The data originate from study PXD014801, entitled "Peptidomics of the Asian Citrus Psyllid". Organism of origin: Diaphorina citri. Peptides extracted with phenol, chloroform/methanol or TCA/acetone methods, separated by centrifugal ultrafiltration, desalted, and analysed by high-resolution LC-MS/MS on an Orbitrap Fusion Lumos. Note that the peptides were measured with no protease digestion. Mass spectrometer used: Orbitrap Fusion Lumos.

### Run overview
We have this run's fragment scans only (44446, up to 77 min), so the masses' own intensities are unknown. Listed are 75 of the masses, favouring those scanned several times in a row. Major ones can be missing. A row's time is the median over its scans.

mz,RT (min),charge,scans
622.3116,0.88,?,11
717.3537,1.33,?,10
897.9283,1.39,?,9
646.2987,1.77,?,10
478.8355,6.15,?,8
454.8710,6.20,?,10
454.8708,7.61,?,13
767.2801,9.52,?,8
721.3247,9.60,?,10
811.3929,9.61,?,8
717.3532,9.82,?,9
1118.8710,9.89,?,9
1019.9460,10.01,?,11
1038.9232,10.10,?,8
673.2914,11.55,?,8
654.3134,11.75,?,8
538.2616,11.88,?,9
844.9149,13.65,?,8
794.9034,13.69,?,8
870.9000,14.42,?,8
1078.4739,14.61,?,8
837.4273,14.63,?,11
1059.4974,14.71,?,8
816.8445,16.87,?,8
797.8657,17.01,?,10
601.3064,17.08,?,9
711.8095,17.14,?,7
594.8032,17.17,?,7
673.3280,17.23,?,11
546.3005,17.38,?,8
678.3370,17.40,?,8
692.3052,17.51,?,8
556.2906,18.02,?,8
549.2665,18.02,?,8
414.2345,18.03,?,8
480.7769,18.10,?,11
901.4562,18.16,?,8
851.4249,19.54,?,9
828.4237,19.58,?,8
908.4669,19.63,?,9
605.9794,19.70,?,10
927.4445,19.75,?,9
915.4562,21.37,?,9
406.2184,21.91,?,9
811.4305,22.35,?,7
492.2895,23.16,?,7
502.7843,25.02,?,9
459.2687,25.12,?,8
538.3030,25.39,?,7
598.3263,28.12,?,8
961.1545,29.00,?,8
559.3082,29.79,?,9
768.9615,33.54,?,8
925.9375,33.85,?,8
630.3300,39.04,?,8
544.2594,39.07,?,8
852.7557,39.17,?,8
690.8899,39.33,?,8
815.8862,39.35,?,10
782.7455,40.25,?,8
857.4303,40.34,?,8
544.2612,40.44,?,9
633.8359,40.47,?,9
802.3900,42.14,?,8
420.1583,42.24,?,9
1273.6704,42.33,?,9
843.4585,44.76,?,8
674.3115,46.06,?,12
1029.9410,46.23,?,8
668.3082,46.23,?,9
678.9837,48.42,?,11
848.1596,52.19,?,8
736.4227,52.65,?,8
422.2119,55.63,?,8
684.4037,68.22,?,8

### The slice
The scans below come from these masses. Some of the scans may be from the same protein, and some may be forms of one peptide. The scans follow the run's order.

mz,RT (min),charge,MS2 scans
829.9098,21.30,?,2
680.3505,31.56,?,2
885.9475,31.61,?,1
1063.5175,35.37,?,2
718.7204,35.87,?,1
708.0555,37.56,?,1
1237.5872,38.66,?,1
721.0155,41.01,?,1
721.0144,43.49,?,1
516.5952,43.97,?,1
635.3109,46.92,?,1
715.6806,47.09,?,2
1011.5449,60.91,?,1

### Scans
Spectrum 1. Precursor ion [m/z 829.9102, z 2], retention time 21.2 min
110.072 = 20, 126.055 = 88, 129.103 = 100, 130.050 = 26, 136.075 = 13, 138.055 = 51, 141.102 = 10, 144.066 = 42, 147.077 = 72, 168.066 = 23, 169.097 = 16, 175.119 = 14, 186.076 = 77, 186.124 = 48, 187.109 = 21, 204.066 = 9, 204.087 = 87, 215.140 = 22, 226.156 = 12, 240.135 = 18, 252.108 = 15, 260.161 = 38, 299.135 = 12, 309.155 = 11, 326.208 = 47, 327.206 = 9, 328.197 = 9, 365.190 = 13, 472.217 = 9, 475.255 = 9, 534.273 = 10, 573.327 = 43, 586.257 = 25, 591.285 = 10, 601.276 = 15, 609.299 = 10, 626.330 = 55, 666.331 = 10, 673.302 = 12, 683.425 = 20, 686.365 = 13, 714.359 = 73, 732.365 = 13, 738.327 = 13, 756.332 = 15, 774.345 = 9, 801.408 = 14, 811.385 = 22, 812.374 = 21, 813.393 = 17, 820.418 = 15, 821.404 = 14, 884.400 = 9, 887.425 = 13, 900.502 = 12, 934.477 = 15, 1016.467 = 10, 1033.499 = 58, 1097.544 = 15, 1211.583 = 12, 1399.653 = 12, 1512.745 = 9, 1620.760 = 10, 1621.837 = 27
Possible identities:
1) AAGKPSNPPNYNSTLQ, 99%
From: Protein PRRC2C (LOC103512130, A0A3Q0J3F8)
Peak labels: 147.077 y1, 260.161 y2, 1033.499 y9, 328.197 b4, 626.330 b7, 934.477 b10, 1097.544 b11, 1211.583 b12, 1399.653 b14, 1512.745 b15, 130.050 y1-NH3, 1016.467 y9-NH3, 609.299 b7-NH3, 821.404 prec-NH3²⁺, 299.135 internal PSN, 309.155 internal NPP, 472.217 internal PPNY, 136.075 Y immonium

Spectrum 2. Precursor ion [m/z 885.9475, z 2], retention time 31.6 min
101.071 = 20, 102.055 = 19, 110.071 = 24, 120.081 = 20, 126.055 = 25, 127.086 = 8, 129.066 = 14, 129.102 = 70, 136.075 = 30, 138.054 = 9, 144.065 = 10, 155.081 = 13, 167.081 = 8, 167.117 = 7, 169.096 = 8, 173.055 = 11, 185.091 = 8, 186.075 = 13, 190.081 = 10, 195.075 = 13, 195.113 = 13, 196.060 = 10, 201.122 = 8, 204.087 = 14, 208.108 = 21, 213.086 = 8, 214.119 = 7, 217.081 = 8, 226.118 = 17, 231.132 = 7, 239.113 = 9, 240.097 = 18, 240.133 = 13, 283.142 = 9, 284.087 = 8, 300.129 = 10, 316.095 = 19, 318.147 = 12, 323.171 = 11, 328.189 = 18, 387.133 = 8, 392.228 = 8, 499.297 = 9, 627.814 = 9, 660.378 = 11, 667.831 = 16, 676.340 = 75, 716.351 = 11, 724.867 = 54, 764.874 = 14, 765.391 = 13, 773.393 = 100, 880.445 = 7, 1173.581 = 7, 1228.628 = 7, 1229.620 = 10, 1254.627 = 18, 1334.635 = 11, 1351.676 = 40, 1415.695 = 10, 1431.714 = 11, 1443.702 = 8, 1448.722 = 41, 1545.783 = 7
Possible identities:
1) GPAPPPPATNAWDRPLN, 90%
From: Protein PRRC2C (LOC103512130, A0A3Q0J3F8)
Peak labels: 499.297 y4, 1254.627 y11, 627.814 y11²⁺, 1351.676 y12, 676.340 y12²⁺, 1448.722 y13, 724.867 y13²⁺, 1545.783 y14, 773.393 y14²⁺, 155.081 b2, 226.118 b3, 323.171 b4, 1334.635 y12-NH3, 667.831 y12-NH3²⁺, 716.351 y13-NH3²⁺, 764.874 y14-NH3²⁺, 208.108 b3-H2O, 127.086 a2, 167.117 internal PP-CO, 169.096 internal PA, 195.113 internal PP

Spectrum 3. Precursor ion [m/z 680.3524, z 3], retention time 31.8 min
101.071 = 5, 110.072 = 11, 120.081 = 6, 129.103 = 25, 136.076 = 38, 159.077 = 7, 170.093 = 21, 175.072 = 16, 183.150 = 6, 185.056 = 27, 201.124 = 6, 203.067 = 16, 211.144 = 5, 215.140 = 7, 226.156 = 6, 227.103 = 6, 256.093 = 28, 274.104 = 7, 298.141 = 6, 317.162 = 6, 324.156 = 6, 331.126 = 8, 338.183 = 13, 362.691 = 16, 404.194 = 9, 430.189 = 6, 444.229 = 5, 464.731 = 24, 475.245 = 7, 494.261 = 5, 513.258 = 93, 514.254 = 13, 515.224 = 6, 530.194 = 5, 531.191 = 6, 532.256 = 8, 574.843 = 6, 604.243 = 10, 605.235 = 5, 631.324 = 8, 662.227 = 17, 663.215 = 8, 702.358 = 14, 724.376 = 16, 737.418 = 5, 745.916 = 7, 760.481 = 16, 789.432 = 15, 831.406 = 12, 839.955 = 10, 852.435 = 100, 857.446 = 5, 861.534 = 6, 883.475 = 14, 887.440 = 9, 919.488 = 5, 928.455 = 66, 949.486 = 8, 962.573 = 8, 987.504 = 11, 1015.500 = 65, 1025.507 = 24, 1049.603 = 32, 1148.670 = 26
Possible identities:
1) DSASTSENVVSTTPKFQLK, 90%
From: Ran-binding protein 3-like (LOC103513018, A0A3Q0J0X8)
Peak labels: 760.481 y6, 962.573 y8, 1049.603 y9, 1148.670 y10, 574.843 y10²⁺, 745.916 y13²⁺, 789.432 y14²⁺, 839.955 y15²⁺, 883.475 y16²⁺, 203.067 b2, 274.104 b3, 129.103 y1-H2O, 185.056 b2-H2O, 256.093 b3-H2O, 175.072 a2, 331.126 internal SEN, 101.071 Q immonium, 120.081 F immonium

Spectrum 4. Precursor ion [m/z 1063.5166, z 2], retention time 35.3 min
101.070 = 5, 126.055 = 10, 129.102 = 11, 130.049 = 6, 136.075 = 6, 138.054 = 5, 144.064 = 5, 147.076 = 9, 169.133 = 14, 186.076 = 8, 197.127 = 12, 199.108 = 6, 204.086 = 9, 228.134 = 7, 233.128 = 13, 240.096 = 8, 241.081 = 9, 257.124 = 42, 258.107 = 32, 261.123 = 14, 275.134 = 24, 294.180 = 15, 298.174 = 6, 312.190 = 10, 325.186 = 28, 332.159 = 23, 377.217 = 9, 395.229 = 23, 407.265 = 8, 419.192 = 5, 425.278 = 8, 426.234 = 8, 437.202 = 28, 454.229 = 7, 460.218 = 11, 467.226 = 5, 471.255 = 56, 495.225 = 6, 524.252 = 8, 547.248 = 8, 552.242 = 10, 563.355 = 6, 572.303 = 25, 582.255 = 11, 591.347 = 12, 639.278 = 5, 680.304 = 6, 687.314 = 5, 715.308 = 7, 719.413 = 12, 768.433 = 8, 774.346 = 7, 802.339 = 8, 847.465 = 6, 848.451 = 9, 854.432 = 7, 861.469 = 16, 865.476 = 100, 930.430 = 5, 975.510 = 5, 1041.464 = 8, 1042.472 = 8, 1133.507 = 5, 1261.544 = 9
Possible identities:
1) GYPYAYSPYAQPPVTPVQQ, 99%
From: Spidroin-1-like (LOC103523995, A0A1S3DSL9)
Peak labels: 147.076 y1, 275.134 y2, 471.255 y4, 572.303 y5, 865.476 y8, 552.242 b5, 715.308 b6, 802.339 b7, 1261.544 b11, 130.049 y1-NH3, 257.124 y2-H2O, 258.107 y2-NH3, 454.229 y4-NH3, 847.465 y8-H2O, 848.451 y8-NH3, 524.252 a5, 687.314 a6, 774.346 a7, 169.133 internal PV-CO, 197.127 internal PV, 199.108 internal TP, 228.134 internal VQ, 233.128 internal YP-CO, 261.123 internal YP, 294.180 internal PPV, 298.174 internal PVT, 325.186 internal PVQ, 332.159 internal PYA, 395.229 internal PPVT, 419.192 internal AYSP, 426.234 internal TPVQ, 460.218 internal PYAQ, 495.225 internal YPYA, 582.255 internal PYAYS, 591.347 internal PPVTPV, 101.070 Q immonium, 136.075 Y immonium

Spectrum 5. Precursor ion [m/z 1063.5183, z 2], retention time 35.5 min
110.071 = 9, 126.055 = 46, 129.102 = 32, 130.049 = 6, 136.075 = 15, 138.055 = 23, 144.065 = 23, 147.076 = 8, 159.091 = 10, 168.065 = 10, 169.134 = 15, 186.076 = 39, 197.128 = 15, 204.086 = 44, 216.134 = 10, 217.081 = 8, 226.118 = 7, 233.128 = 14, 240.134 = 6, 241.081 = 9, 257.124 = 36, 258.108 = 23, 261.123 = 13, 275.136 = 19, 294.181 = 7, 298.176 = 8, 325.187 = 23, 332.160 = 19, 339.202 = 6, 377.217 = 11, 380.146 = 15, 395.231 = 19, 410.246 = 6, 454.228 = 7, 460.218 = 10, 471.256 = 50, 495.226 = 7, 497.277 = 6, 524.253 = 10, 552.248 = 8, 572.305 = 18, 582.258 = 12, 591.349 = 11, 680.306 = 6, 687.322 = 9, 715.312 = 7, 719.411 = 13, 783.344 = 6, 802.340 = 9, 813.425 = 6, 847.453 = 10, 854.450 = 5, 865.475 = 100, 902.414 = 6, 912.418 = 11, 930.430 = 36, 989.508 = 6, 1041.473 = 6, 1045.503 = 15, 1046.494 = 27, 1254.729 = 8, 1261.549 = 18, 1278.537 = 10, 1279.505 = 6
Same precursor as scan 4 and at about the same time. The peaks in common include scan 4's b6, b7, b11, y1, y2, y4, y5 and y8.
Possible identities:
1) GYPYAYSPYAQPPVTPVQQ, 90%
From: Spidroin-1-like (LOC103523995, A0A1S3DSL9)
Peak labels: 147.076 y1, 275.136 y2, 471.256 y4, 572.305 y5, 865.475 y8, 552.248 b5, 715.312 b6, 802.340 b7, 1261.549 b11, 130.049 y1-NH3, 257.124 y2-H2O, 258.108 y2-NH3, 454.228 y4-NH3, 847.453 y8-H2O, 524.253 a5, 294.181 internal PPV, 298.176 internal PVT, 325.187 internal PVQ, 332.160 internal PYA, 395.231 internal PPVT, 460.218 internal PYAQ, 495.226 internal YPYA, 582.258 internal PYAYS, 591.349 internal PPVTPV, 136.075 Y immonium

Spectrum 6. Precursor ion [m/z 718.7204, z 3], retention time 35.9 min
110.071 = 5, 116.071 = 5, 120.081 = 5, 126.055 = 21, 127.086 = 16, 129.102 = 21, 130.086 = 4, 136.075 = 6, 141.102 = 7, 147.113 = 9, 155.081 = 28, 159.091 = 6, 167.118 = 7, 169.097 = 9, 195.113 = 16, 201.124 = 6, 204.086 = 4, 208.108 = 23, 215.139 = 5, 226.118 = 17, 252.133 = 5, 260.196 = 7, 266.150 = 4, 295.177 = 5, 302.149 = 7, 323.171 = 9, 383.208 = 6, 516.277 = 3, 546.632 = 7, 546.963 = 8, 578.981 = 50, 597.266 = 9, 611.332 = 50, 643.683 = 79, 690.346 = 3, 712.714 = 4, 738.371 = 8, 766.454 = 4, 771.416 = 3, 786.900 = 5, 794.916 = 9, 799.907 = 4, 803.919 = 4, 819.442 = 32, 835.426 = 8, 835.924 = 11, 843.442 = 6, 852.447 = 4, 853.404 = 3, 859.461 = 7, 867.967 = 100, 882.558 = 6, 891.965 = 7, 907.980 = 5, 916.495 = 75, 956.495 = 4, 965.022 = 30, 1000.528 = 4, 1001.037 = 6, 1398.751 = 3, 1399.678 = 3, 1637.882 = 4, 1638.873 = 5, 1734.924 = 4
Relative to scan 2, the neutral mass is about 383.26 Da heavier. Recurring here: scan 2's b2, b3 and b4. Moved by the same mass, divided by the ion's charge: that scan's y4 to 882.558 (y8 here), y11 to 1637.882 (y15 here), y11²⁺ to 819.442 (y15²⁺ here), y12 to 1734.924 (y16 here), y12²⁺ to 867.967 (y16²⁺ here).
Possible identities:
1) GPAPPPPATNAWDRPLNAALK, 90%
From: Protein PRRC2C (LOC103512130, A0A3Q0J3F8)
Peak labels: 147.113 y1, 260.196 y2, 882.558 y8, 1637.882 y15, 819.442 y15²⁺, 1734.924 y16, 867.967 y16²⁺, 916.495 y17²⁺, 965.022 y18²⁺, 643.683 y18³⁺, 1000.528 y19²⁺, 155.081 b2, 226.118 b3, 323.171 b4, 129.102 y1-H2O, 130.086 y1-NH3, 859.461 y16-NH3²⁺, 907.980 y17-NH3²⁺, 208.108 b3-H2O, 127.086 a2, 295.177 a4, 712.714 prec-H2O³⁺, 141.102 internal PA-CO, 167.118 internal PP-CO, 169.097 internal PA, 195.113 internal PP, 266.150 internal PAP, 159.091 W immonium, 1001.037 y19²⁺ isotope, 1638.873 y15 isotope

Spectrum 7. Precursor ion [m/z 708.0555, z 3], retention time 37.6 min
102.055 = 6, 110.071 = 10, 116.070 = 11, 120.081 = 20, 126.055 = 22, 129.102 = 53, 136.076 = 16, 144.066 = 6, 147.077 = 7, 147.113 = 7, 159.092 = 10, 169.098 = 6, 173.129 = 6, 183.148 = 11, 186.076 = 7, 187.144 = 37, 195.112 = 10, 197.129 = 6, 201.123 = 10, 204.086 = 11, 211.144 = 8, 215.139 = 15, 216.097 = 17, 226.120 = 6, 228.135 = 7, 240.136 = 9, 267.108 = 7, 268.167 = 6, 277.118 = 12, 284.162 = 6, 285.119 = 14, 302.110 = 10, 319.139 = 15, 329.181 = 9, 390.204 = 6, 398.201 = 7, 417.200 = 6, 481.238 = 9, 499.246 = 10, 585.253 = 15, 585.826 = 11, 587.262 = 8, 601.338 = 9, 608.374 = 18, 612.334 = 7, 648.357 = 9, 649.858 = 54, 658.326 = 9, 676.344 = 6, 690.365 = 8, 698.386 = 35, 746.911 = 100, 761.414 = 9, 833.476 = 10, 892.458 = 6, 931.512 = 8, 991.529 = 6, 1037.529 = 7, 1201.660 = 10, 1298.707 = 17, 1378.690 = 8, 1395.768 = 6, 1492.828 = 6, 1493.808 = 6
Possible identities:
1) TINTSIPPPPIVADKSWSAK, 90%
From: Protein PRRC2C (LOC103512130, A0A3Q0J3F8)
Peak labels: 147.113 y1, 892.458 y8, 991.529 y9, 1201.660 y11, 601.338 y11²⁺, 1298.707 y12, 649.858 y12²⁺, 1395.768 y13, 698.386 y13²⁺, 1492.828 y14, 746.911 y14²⁺, 215.139 b2, 329.181 b3, 129.102 y1-H2O, 201.123 y2-NH3, 197.129 b2-H2O, 499.246 b5-H2O, 612.334 b6-H2O, 187.144 a2, 183.148 internal IP-CO, 195.112 internal PP, 211.144 internal IP, 216.097 internal NT, 228.135 internal IN, 159.092 W immonium

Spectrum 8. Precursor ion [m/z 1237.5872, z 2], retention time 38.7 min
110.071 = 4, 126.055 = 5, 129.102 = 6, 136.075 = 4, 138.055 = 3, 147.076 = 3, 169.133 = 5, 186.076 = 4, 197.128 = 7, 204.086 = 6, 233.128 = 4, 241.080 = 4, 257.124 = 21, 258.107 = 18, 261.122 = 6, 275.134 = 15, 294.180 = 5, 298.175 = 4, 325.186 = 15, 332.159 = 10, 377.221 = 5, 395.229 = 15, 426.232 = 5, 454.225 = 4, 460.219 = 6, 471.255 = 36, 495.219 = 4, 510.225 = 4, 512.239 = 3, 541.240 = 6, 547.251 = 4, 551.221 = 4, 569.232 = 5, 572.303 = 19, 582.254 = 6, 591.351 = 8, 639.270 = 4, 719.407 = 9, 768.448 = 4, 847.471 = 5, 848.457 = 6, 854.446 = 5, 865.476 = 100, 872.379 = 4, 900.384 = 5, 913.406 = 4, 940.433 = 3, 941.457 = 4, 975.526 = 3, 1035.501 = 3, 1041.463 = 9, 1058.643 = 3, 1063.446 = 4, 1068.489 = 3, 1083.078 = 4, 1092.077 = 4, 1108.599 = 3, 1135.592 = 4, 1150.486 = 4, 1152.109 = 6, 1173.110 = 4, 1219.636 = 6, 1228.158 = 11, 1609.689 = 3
Compared with scan 5, this peptide measures about 348.14 Da heavier. The peaks in common include that scan's y1, y2, y4, y5 and y8. Shifted by that mass: that scan's b5 to 900.384 (b9 here), b6 to 1063.446 (b10 here), b7 to 1150.486 (b11 here), b11 to 1609.689 (b15 here).
Possible identities:
1) GGFSGYPYAYSPYAQPPVTPVQQ, 90%
From: Spidroin-1-like (LOC103523995, A0A1S3DSL9)
Peak labels: 147.076 y1, 275.134 y2, 471.255 y4, 572.303 y5, 865.476 y8, 569.232 b6, 900.384 b9, 1063.446 b10, 1150.486 b11, 1609.689 b15, 257.124 y2-H2O, 258.107 y2-NH3, 454.225 y4-NH3, 847.471 y8-H2O, 975.526 y9-H2O, 551.221 b6-H2O, 541.240 a6, 169.133 internal PV-CO, 197.128 internal PV, 233.128 internal YP-CO, 261.122 internal YP, 294.180 internal PPV, 298.175 internal PVT, 325.186 internal PVQ, 332.159 internal PYA, 395.229 internal PPVT, 426.232 internal TPVQ, 460.219 internal PYAQ, 495.219 internal YPYA, 582.254 internal PYAYS, 591.351 internal PPVTPV, 136.075 Y immonium

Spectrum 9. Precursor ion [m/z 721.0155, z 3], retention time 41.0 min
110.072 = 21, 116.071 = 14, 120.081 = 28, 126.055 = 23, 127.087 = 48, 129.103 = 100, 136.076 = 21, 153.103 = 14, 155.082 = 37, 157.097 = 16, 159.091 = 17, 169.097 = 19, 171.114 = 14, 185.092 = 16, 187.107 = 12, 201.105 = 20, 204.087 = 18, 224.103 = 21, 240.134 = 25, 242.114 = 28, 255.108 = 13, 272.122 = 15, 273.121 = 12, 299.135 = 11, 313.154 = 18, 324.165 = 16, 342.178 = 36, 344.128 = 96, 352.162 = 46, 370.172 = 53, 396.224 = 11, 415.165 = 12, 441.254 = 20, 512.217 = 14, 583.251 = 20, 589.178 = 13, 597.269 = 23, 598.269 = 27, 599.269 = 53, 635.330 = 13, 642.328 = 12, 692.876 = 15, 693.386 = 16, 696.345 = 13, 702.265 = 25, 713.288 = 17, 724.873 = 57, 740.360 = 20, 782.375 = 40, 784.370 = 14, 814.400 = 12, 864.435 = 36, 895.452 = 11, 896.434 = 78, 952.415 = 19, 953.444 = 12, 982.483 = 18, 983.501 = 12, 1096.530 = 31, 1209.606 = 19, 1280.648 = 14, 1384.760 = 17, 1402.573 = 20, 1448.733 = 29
Possible identities:
1) GPSGAPMDPAALNSIM[Oxidation]GHKFF, 99%
From: Spidroin-1-like (LOC103523995, A0A1S3DSL9)
Peak labels: 313.154 y2, 441.254 y3, 635.330 y5, 782.375 y6, 895.452 y7, 982.483 y8, 1096.530 y9, 1209.606 y10, 1280.648 y11, 1448.733 y13, 724.873 y13²⁺, 896.434 y16²⁺, 155.082 b2, 242.114 b3, 299.135 b4, 370.172 b5, 598.269 b7, 713.288 b8, 952.415 b11, 692.876 y13-CH4SO²⁺, 864.435 y16-CH4SO²⁺, 224.103 b3-H2O, 352.162 b5-H2O, 127.087 a2, 342.178 a5, 157.097 internal PS-CO, 169.097 internal AP, 185.092 internal PS, 240.134 internal PAA, 344.128 internal PMD, 415.165 internal APMD, 512.217 internal PMDPA, 110.072 H immonium, 120.081 F immonium

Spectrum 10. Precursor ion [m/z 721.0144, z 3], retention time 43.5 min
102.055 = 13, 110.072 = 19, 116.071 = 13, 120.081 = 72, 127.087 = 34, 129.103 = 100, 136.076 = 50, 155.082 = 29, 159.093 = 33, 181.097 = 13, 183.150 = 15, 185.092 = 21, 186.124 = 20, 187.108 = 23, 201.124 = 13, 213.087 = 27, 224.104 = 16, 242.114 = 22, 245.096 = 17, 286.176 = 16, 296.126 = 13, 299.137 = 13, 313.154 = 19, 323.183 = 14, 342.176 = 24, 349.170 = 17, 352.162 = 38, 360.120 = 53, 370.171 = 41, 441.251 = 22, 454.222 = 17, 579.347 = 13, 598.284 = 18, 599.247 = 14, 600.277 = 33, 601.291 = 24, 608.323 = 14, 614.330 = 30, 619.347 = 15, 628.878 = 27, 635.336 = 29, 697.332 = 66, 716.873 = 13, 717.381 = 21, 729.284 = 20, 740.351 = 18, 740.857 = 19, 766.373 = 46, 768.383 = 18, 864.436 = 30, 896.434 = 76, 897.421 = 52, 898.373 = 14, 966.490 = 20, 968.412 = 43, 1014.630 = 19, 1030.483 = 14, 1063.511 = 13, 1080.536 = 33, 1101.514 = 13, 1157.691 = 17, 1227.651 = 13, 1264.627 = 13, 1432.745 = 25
Same precursor as scan 9, but 2 min later. A modification may sit on another residue here, which would move the fragments between the two sites. The peaks in common include that scan's b2, b3, b4, b5, y2, y3, y5 and y16²⁺.
Possible identities:
1) GPSGAPM[Oxidation]DPAALNSIMGHKFF, 98%
From: Spidroin-1-like (LOC103523995, A0A1S3DSL9)
Peak labels: 313.154 y2, 441.251 y3, 635.336 y5, 766.373 y6, 966.490 y8, 1080.536 y9, 1264.627 y11, 1432.745 y13, 716.873 y13²⁺, 896.434 y16²⁺, 155.082 b2, 242.114 b3, 299.137 b4, 370.171 b5, 729.284 b8, 968.412 b11, 1063.511 y9-NH3, 864.436 y16-CH4SO²⁺, 224.104 b3-H2O, 352.162 b5-H2O, 127.087 a2, 342.176 a5, 323.183 internal GHK, 360.120 internal PM[Oxidation]D, 454.222 internal MGHK, 599.247 internal PM[Oxidation]DPAA, 110.072 H immonium, 120.081 F immonium, 717.381 y13²⁺ isotope

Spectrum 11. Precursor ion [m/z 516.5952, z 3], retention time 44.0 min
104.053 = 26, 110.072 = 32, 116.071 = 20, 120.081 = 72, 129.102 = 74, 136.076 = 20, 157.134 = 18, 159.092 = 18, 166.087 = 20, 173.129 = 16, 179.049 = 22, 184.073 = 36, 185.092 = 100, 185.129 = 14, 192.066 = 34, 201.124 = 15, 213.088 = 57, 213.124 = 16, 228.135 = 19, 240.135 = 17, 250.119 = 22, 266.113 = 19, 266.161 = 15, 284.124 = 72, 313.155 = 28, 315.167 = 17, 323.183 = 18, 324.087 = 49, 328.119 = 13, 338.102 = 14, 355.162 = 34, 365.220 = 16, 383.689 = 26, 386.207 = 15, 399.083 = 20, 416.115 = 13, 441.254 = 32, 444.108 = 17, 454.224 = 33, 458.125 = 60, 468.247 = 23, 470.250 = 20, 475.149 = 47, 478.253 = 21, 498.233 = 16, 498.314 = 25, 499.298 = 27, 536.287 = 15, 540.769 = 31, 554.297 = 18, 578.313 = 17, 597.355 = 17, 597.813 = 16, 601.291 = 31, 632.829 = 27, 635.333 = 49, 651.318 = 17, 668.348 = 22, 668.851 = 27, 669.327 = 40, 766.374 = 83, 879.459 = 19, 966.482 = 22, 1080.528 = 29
Relative to scan 10, the neutral mass is about 613.26 Da lighter. Recurring here: scan 10's y2, y3, y5, y6, y8 and y9. Shifted by that mass: scan 10's b11 to 355.162 (b4 here).
Possible identities:
1) DPAALNSIMGHKFF, 99%
From: Spidroin-1-like (LOC103523995, A0A1S3DSL9)
Peak labels: 166.087 y1, 313.155 y2, 441.254 y3, 578.313 y4, 635.333 y5, 766.374 y6, 383.689 y6²⁺, 879.459 y7, 966.482 y8, 1080.528 y9, 540.769 y9²⁺, 632.829 y11²⁺, 668.348 y12²⁺, 478.253 y13³⁺, 213.088 b2, 284.124 b3, 355.162 b4, 468.247 b5, 669.327 b7, 266.113 b3-H2O, 651.318 b7-H2O, 185.092 a2, 157.134 internal AL-CO, 173.129 internal SI-CO, 185.129 internal AL, 201.124 internal SI, 228.135 internal LN, 240.135 internal PAA, 266.161 internal HK, 315.167 internal LNS, 323.183 internal GHK, 386.207 internal ALNS, 454.224 internal MGHK, 470.250 internal GHKF, 554.297 internal PAALNS, 104.053 M immonium, 110.072 H immonium, 120.081 F immonium, 668.851 y12²⁺ isotope

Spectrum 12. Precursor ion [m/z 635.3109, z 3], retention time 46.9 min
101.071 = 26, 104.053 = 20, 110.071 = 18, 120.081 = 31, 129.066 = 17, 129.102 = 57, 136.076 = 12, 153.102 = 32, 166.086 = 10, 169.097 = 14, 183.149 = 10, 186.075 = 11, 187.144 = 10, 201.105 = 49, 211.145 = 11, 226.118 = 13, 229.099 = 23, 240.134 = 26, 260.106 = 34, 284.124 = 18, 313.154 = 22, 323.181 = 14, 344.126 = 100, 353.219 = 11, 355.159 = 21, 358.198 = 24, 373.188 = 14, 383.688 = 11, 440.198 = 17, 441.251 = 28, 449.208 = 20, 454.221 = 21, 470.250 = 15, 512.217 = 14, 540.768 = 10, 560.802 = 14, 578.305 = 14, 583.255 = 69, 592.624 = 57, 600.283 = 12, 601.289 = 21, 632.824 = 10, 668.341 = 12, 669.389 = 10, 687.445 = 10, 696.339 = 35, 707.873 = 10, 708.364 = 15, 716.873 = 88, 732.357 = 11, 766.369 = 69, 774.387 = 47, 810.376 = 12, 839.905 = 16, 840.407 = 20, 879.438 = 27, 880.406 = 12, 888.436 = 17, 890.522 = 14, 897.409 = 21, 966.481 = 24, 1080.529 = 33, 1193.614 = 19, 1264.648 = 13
Against scan 11, the neutral mass is about 356.15 Da heavier. The peaks in common include scan 11's y4, y6, y6²⁺, y8, y9, y9²⁺, y11²⁺ and y12²⁺.
Possible identities:
1) GAPMDPAALNSIMGHKFF, 99%
From: Spidroin-1-like (LOC103523995, A0A1S3DSL9)
Peak labels: 166.086 y1, 313.154 y2, 441.251 y3, 578.305 y4, 766.369 y6, 383.688 y6²⁺, 966.481 y8, 1080.529 y9, 540.768 y9²⁺, 1193.614 y10, 1264.648 y11, 632.824 y11²⁺, 668.341 y12²⁺, 716.873 y13²⁺, 774.387 y14²⁺, 839.905 y15²⁺, 888.436 y16²⁺, 592.624 y16³⁺, 129.066 b2, 226.118 b3, 707.873 y13-H2O²⁺, 708.364 y13-NH3²⁺, 101.071 a2, 169.097 internal AP, 201.105 internal PM-CO, 229.099 internal PM, 240.134 internal PAA, 284.124 internal DPA, 323.181 internal GHK, 344.126 internal PMD, 353.219 internal PAAL, 355.159 internal DPAA, 454.221 internal MGHK, 470.250 internal GHKF, 512.217 internal PMDPA, 583.255 internal PMDPAA, 104.053 M immonium, 110.071 H immonium, 120.081 F immonium, 840.407 y15²⁺ isotope

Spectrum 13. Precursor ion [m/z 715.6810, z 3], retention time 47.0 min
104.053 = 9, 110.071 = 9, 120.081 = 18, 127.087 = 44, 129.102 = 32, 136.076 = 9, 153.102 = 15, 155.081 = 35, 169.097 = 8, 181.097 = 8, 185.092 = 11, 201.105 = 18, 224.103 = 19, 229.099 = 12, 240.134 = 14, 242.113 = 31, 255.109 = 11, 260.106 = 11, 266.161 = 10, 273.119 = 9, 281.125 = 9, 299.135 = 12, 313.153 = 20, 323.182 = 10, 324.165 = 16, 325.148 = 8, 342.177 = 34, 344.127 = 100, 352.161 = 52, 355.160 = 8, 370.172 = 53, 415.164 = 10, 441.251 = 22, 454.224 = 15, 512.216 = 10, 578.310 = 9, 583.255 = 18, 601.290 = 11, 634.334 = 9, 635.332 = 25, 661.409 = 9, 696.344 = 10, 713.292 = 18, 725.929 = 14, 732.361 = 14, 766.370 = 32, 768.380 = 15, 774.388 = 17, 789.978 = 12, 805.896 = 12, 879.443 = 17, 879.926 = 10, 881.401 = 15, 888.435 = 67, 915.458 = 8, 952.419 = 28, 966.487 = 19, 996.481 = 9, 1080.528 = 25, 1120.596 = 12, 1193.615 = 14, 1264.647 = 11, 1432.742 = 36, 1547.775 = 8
Relative to scan 10, this peptide measures about 16.00 Da lighter. The peaks in common include scan 10's y2, y3, y5, y6, y8, y9, y11 and y13. Moved by the same mass, divided by the ion's charge: that scan's b8 to 713.292, b11 to 952.419, y16²⁺ to 888.435.
Possible identities:
1) GPSGAPMDPAALNSIMGHKFF, 99%
From: Spidroin-1-like (LOC103523995, A0A1S3DSL9)
Peak labels: 313.153 y2, 441.251 y3, 578.310 y4, 635.332 y5, 766.370 y6, 966.487 y8, 1080.528 y9, 1193.615 y10, 1264.647 y11, 1432.742 y13, 1547.775 y14, 774.388 y14²⁺, 888.435 y16²⁺, 155.081 b2, 242.113 b3, 299.135 b4, 370.172 b5, 713.292 b8, 952.419 b11, 879.926 y16-NH3²⁺, 224.103 b3-H2O, 281.125 b4-H2O, 352.161 b5-H2O, 127.087 a2, 342.177 a5, 169.097 internal AP, 185.092 internal PS, 201.105 internal PM-CO, 229.099 internal PM, 240.134 internal PAA, 266.161 internal HK, 323.182 internal GHK, 344.127 internal PMD, 355.160 internal DPAA, 415.164 internal APMD, 454.224 internal MGHK, 512.216 internal PMDPA, 583.255 internal PMDPAA, 104.053 M immonium, 110.071 H immonium, 120.081 F immonium

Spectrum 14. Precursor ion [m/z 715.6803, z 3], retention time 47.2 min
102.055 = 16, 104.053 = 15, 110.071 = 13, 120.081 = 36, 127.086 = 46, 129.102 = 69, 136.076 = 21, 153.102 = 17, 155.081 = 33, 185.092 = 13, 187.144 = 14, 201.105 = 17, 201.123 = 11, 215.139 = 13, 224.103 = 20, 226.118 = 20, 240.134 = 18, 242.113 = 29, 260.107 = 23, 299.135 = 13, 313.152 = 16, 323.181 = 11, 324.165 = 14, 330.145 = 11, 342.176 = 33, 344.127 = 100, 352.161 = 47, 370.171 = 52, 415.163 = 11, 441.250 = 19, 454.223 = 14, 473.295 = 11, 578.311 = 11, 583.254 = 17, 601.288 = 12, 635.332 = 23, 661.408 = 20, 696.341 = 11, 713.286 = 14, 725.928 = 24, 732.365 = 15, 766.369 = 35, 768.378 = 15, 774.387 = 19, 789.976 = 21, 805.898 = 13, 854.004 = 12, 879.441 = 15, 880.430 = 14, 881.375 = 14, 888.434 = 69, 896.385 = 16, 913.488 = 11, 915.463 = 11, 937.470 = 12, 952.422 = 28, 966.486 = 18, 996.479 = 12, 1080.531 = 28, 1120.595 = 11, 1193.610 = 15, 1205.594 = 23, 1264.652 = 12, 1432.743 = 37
Same precursor as scan 13 and at about the same time. Shared peaks include scan 13's y6, y8, y9, y10, y11, y13, y14²⁺ and y16²⁺.
Possible identities:
1) GPSGAPMDPAALNSIMGHKFF, 99%
From: Spidroin-1-like (LOC103523995, A0A1S3DSL9)
Peak labels: 313.152 y2, 441.250 y3, 578.311 y4, 635.332 y5, 766.369 y6, 966.486 y8, 1080.531 y9, 1193.610 y10, 1264.652 y11, 1432.743 y13, 774.387 y14²⁺, 888.434 y16²⁺, 155.081 b2, 242.113 b3, 299.135 b4, 370.171 b5, 713.286 b8, 881.375 b10, 952.422 b11, 224.103 b3-H2O, 352.161 b5-H2O, 127.086 a2, 342.176 a5, 185.092 internal PS, 201.123 internal SI, 226.118 internal GAP, 240.134 internal PAA, 323.181 internal GHK, 344.127 internal PMD, 415.163 internal APMD, 454.223 internal MGHK, 583.254 internal PMDPAA, 104.053 M immonium, 110.071 H immonium, 120.081 F immonium

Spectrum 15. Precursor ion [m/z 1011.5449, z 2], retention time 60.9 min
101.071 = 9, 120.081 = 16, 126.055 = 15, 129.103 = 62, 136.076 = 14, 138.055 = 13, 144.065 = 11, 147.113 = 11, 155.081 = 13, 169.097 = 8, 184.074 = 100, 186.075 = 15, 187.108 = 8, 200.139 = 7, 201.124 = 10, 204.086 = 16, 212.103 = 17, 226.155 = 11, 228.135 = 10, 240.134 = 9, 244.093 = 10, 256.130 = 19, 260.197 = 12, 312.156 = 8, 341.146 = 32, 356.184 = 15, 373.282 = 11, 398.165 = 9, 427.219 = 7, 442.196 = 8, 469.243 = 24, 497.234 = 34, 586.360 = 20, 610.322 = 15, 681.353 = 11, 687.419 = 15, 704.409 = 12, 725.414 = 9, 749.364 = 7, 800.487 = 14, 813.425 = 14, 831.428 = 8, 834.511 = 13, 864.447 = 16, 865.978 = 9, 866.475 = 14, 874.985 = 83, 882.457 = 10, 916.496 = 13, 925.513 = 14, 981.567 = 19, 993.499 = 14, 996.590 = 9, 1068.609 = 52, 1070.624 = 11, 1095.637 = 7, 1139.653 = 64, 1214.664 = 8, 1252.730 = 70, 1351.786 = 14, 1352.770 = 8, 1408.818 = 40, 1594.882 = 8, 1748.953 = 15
Possible identities:
1) ATTPGGEGVLASFFNSLLLK, 99%
From: Dynein light intermediate chain (LOC103509382, A0A3Q0ITE3)
Peak labels: 147.113 y1, 260.197 y2, 373.282 y3, 834.511 y7, 981.567 y8, 1068.609 y9, 1139.653 y10, 1252.730 y11, 1351.786 y12, 1408.818 y13, 1594.882 y15, 1748.953 y17, 874.985 y17²⁺, 925.513 y18²⁺, 129.103 y1-H2O, 865.978 y17-H2O²⁺, 866.475 y17-NH3²⁺, 916.496 y18-H2O²⁺, 155.081 b2-H2O, 256.130 b3-H2O, 201.124 internal SL, 212.103 internal PGG, 244.093 internal GGE, 341.146 internal PGGE, 398.165 internal PGGEG, 497.234 internal PGGEGV, 120.081 F immonium

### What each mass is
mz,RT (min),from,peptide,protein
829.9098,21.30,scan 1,AAGKPSNPPNYNSTLQ,Protein PRRC2C (A0A3Q0J3F8)
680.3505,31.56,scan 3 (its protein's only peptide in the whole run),DSASTSENVVSTTPKFQLK,Ran-binding protein 3-like (A0A3Q0J0X8) (rests on one peptide)
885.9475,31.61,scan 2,GPAPPPPATNAWDRPLN,Protein PRRC2C (A0A3Q0J3F8)
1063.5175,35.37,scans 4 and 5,GYPYAYSPYAQPPVTPVQQ,Spidroin-1-like (A0A1S3DSL9)
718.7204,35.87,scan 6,GPAPPPPATNAWDRPLNAALK,Protein PRRC2C (A0A3Q0J3F8)
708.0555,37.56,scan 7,TINTSIPPPPIVADKSWSAK,Protein PRRC2C (A0A3Q0J3F8)
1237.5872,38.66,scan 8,GGFSGYPYAYSPYAQPPVTPVQQ,Spidroin-1-like (A0A1S3DSL9)
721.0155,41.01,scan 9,GPSGAPMDPAALNSIM[Oxidation]GHKFF,Spidroin-1-like (A0A1S3DSL9)
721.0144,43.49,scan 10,GPSGAPM[Oxidation]DPAALNSIMGHKFF,Spidroin-1-like (A0A1S3DSL9)
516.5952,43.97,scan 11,DPAALNSIMGHKFF,Spidroin-1-like (A0A1S3DSL9)
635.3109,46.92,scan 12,GAPMDPAALNSIMGHKFF,Spidroin-1-like (A0A1S3DSL9)
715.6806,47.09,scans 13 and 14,GPSGAPMDPAALNSIMGHKFF,Spidroin-1-like (A0A1S3DSL9)
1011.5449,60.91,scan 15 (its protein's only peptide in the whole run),ATTPGGEGVLASFFNSLLLK,Dynein light intermediate chain (A0A3Q0ITE3) (rests on one peptide)

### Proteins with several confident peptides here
- Scans 1, 2, 6 and 7: 4 peptides of Protein PRRC2C (LOC103512130, A0A3Q0J3F8). These scans cover residues 113-148 and 1178-1198 of its 1853 residues.
- Scans 4, 5, 8, 9, 10, 11, 12, 13 and 14: 5 peptides of Spidroin-1-like (LOC103523995, A0A1S3DSL9). These scans cover residues 51-71 and 217-239 of its 239 residues.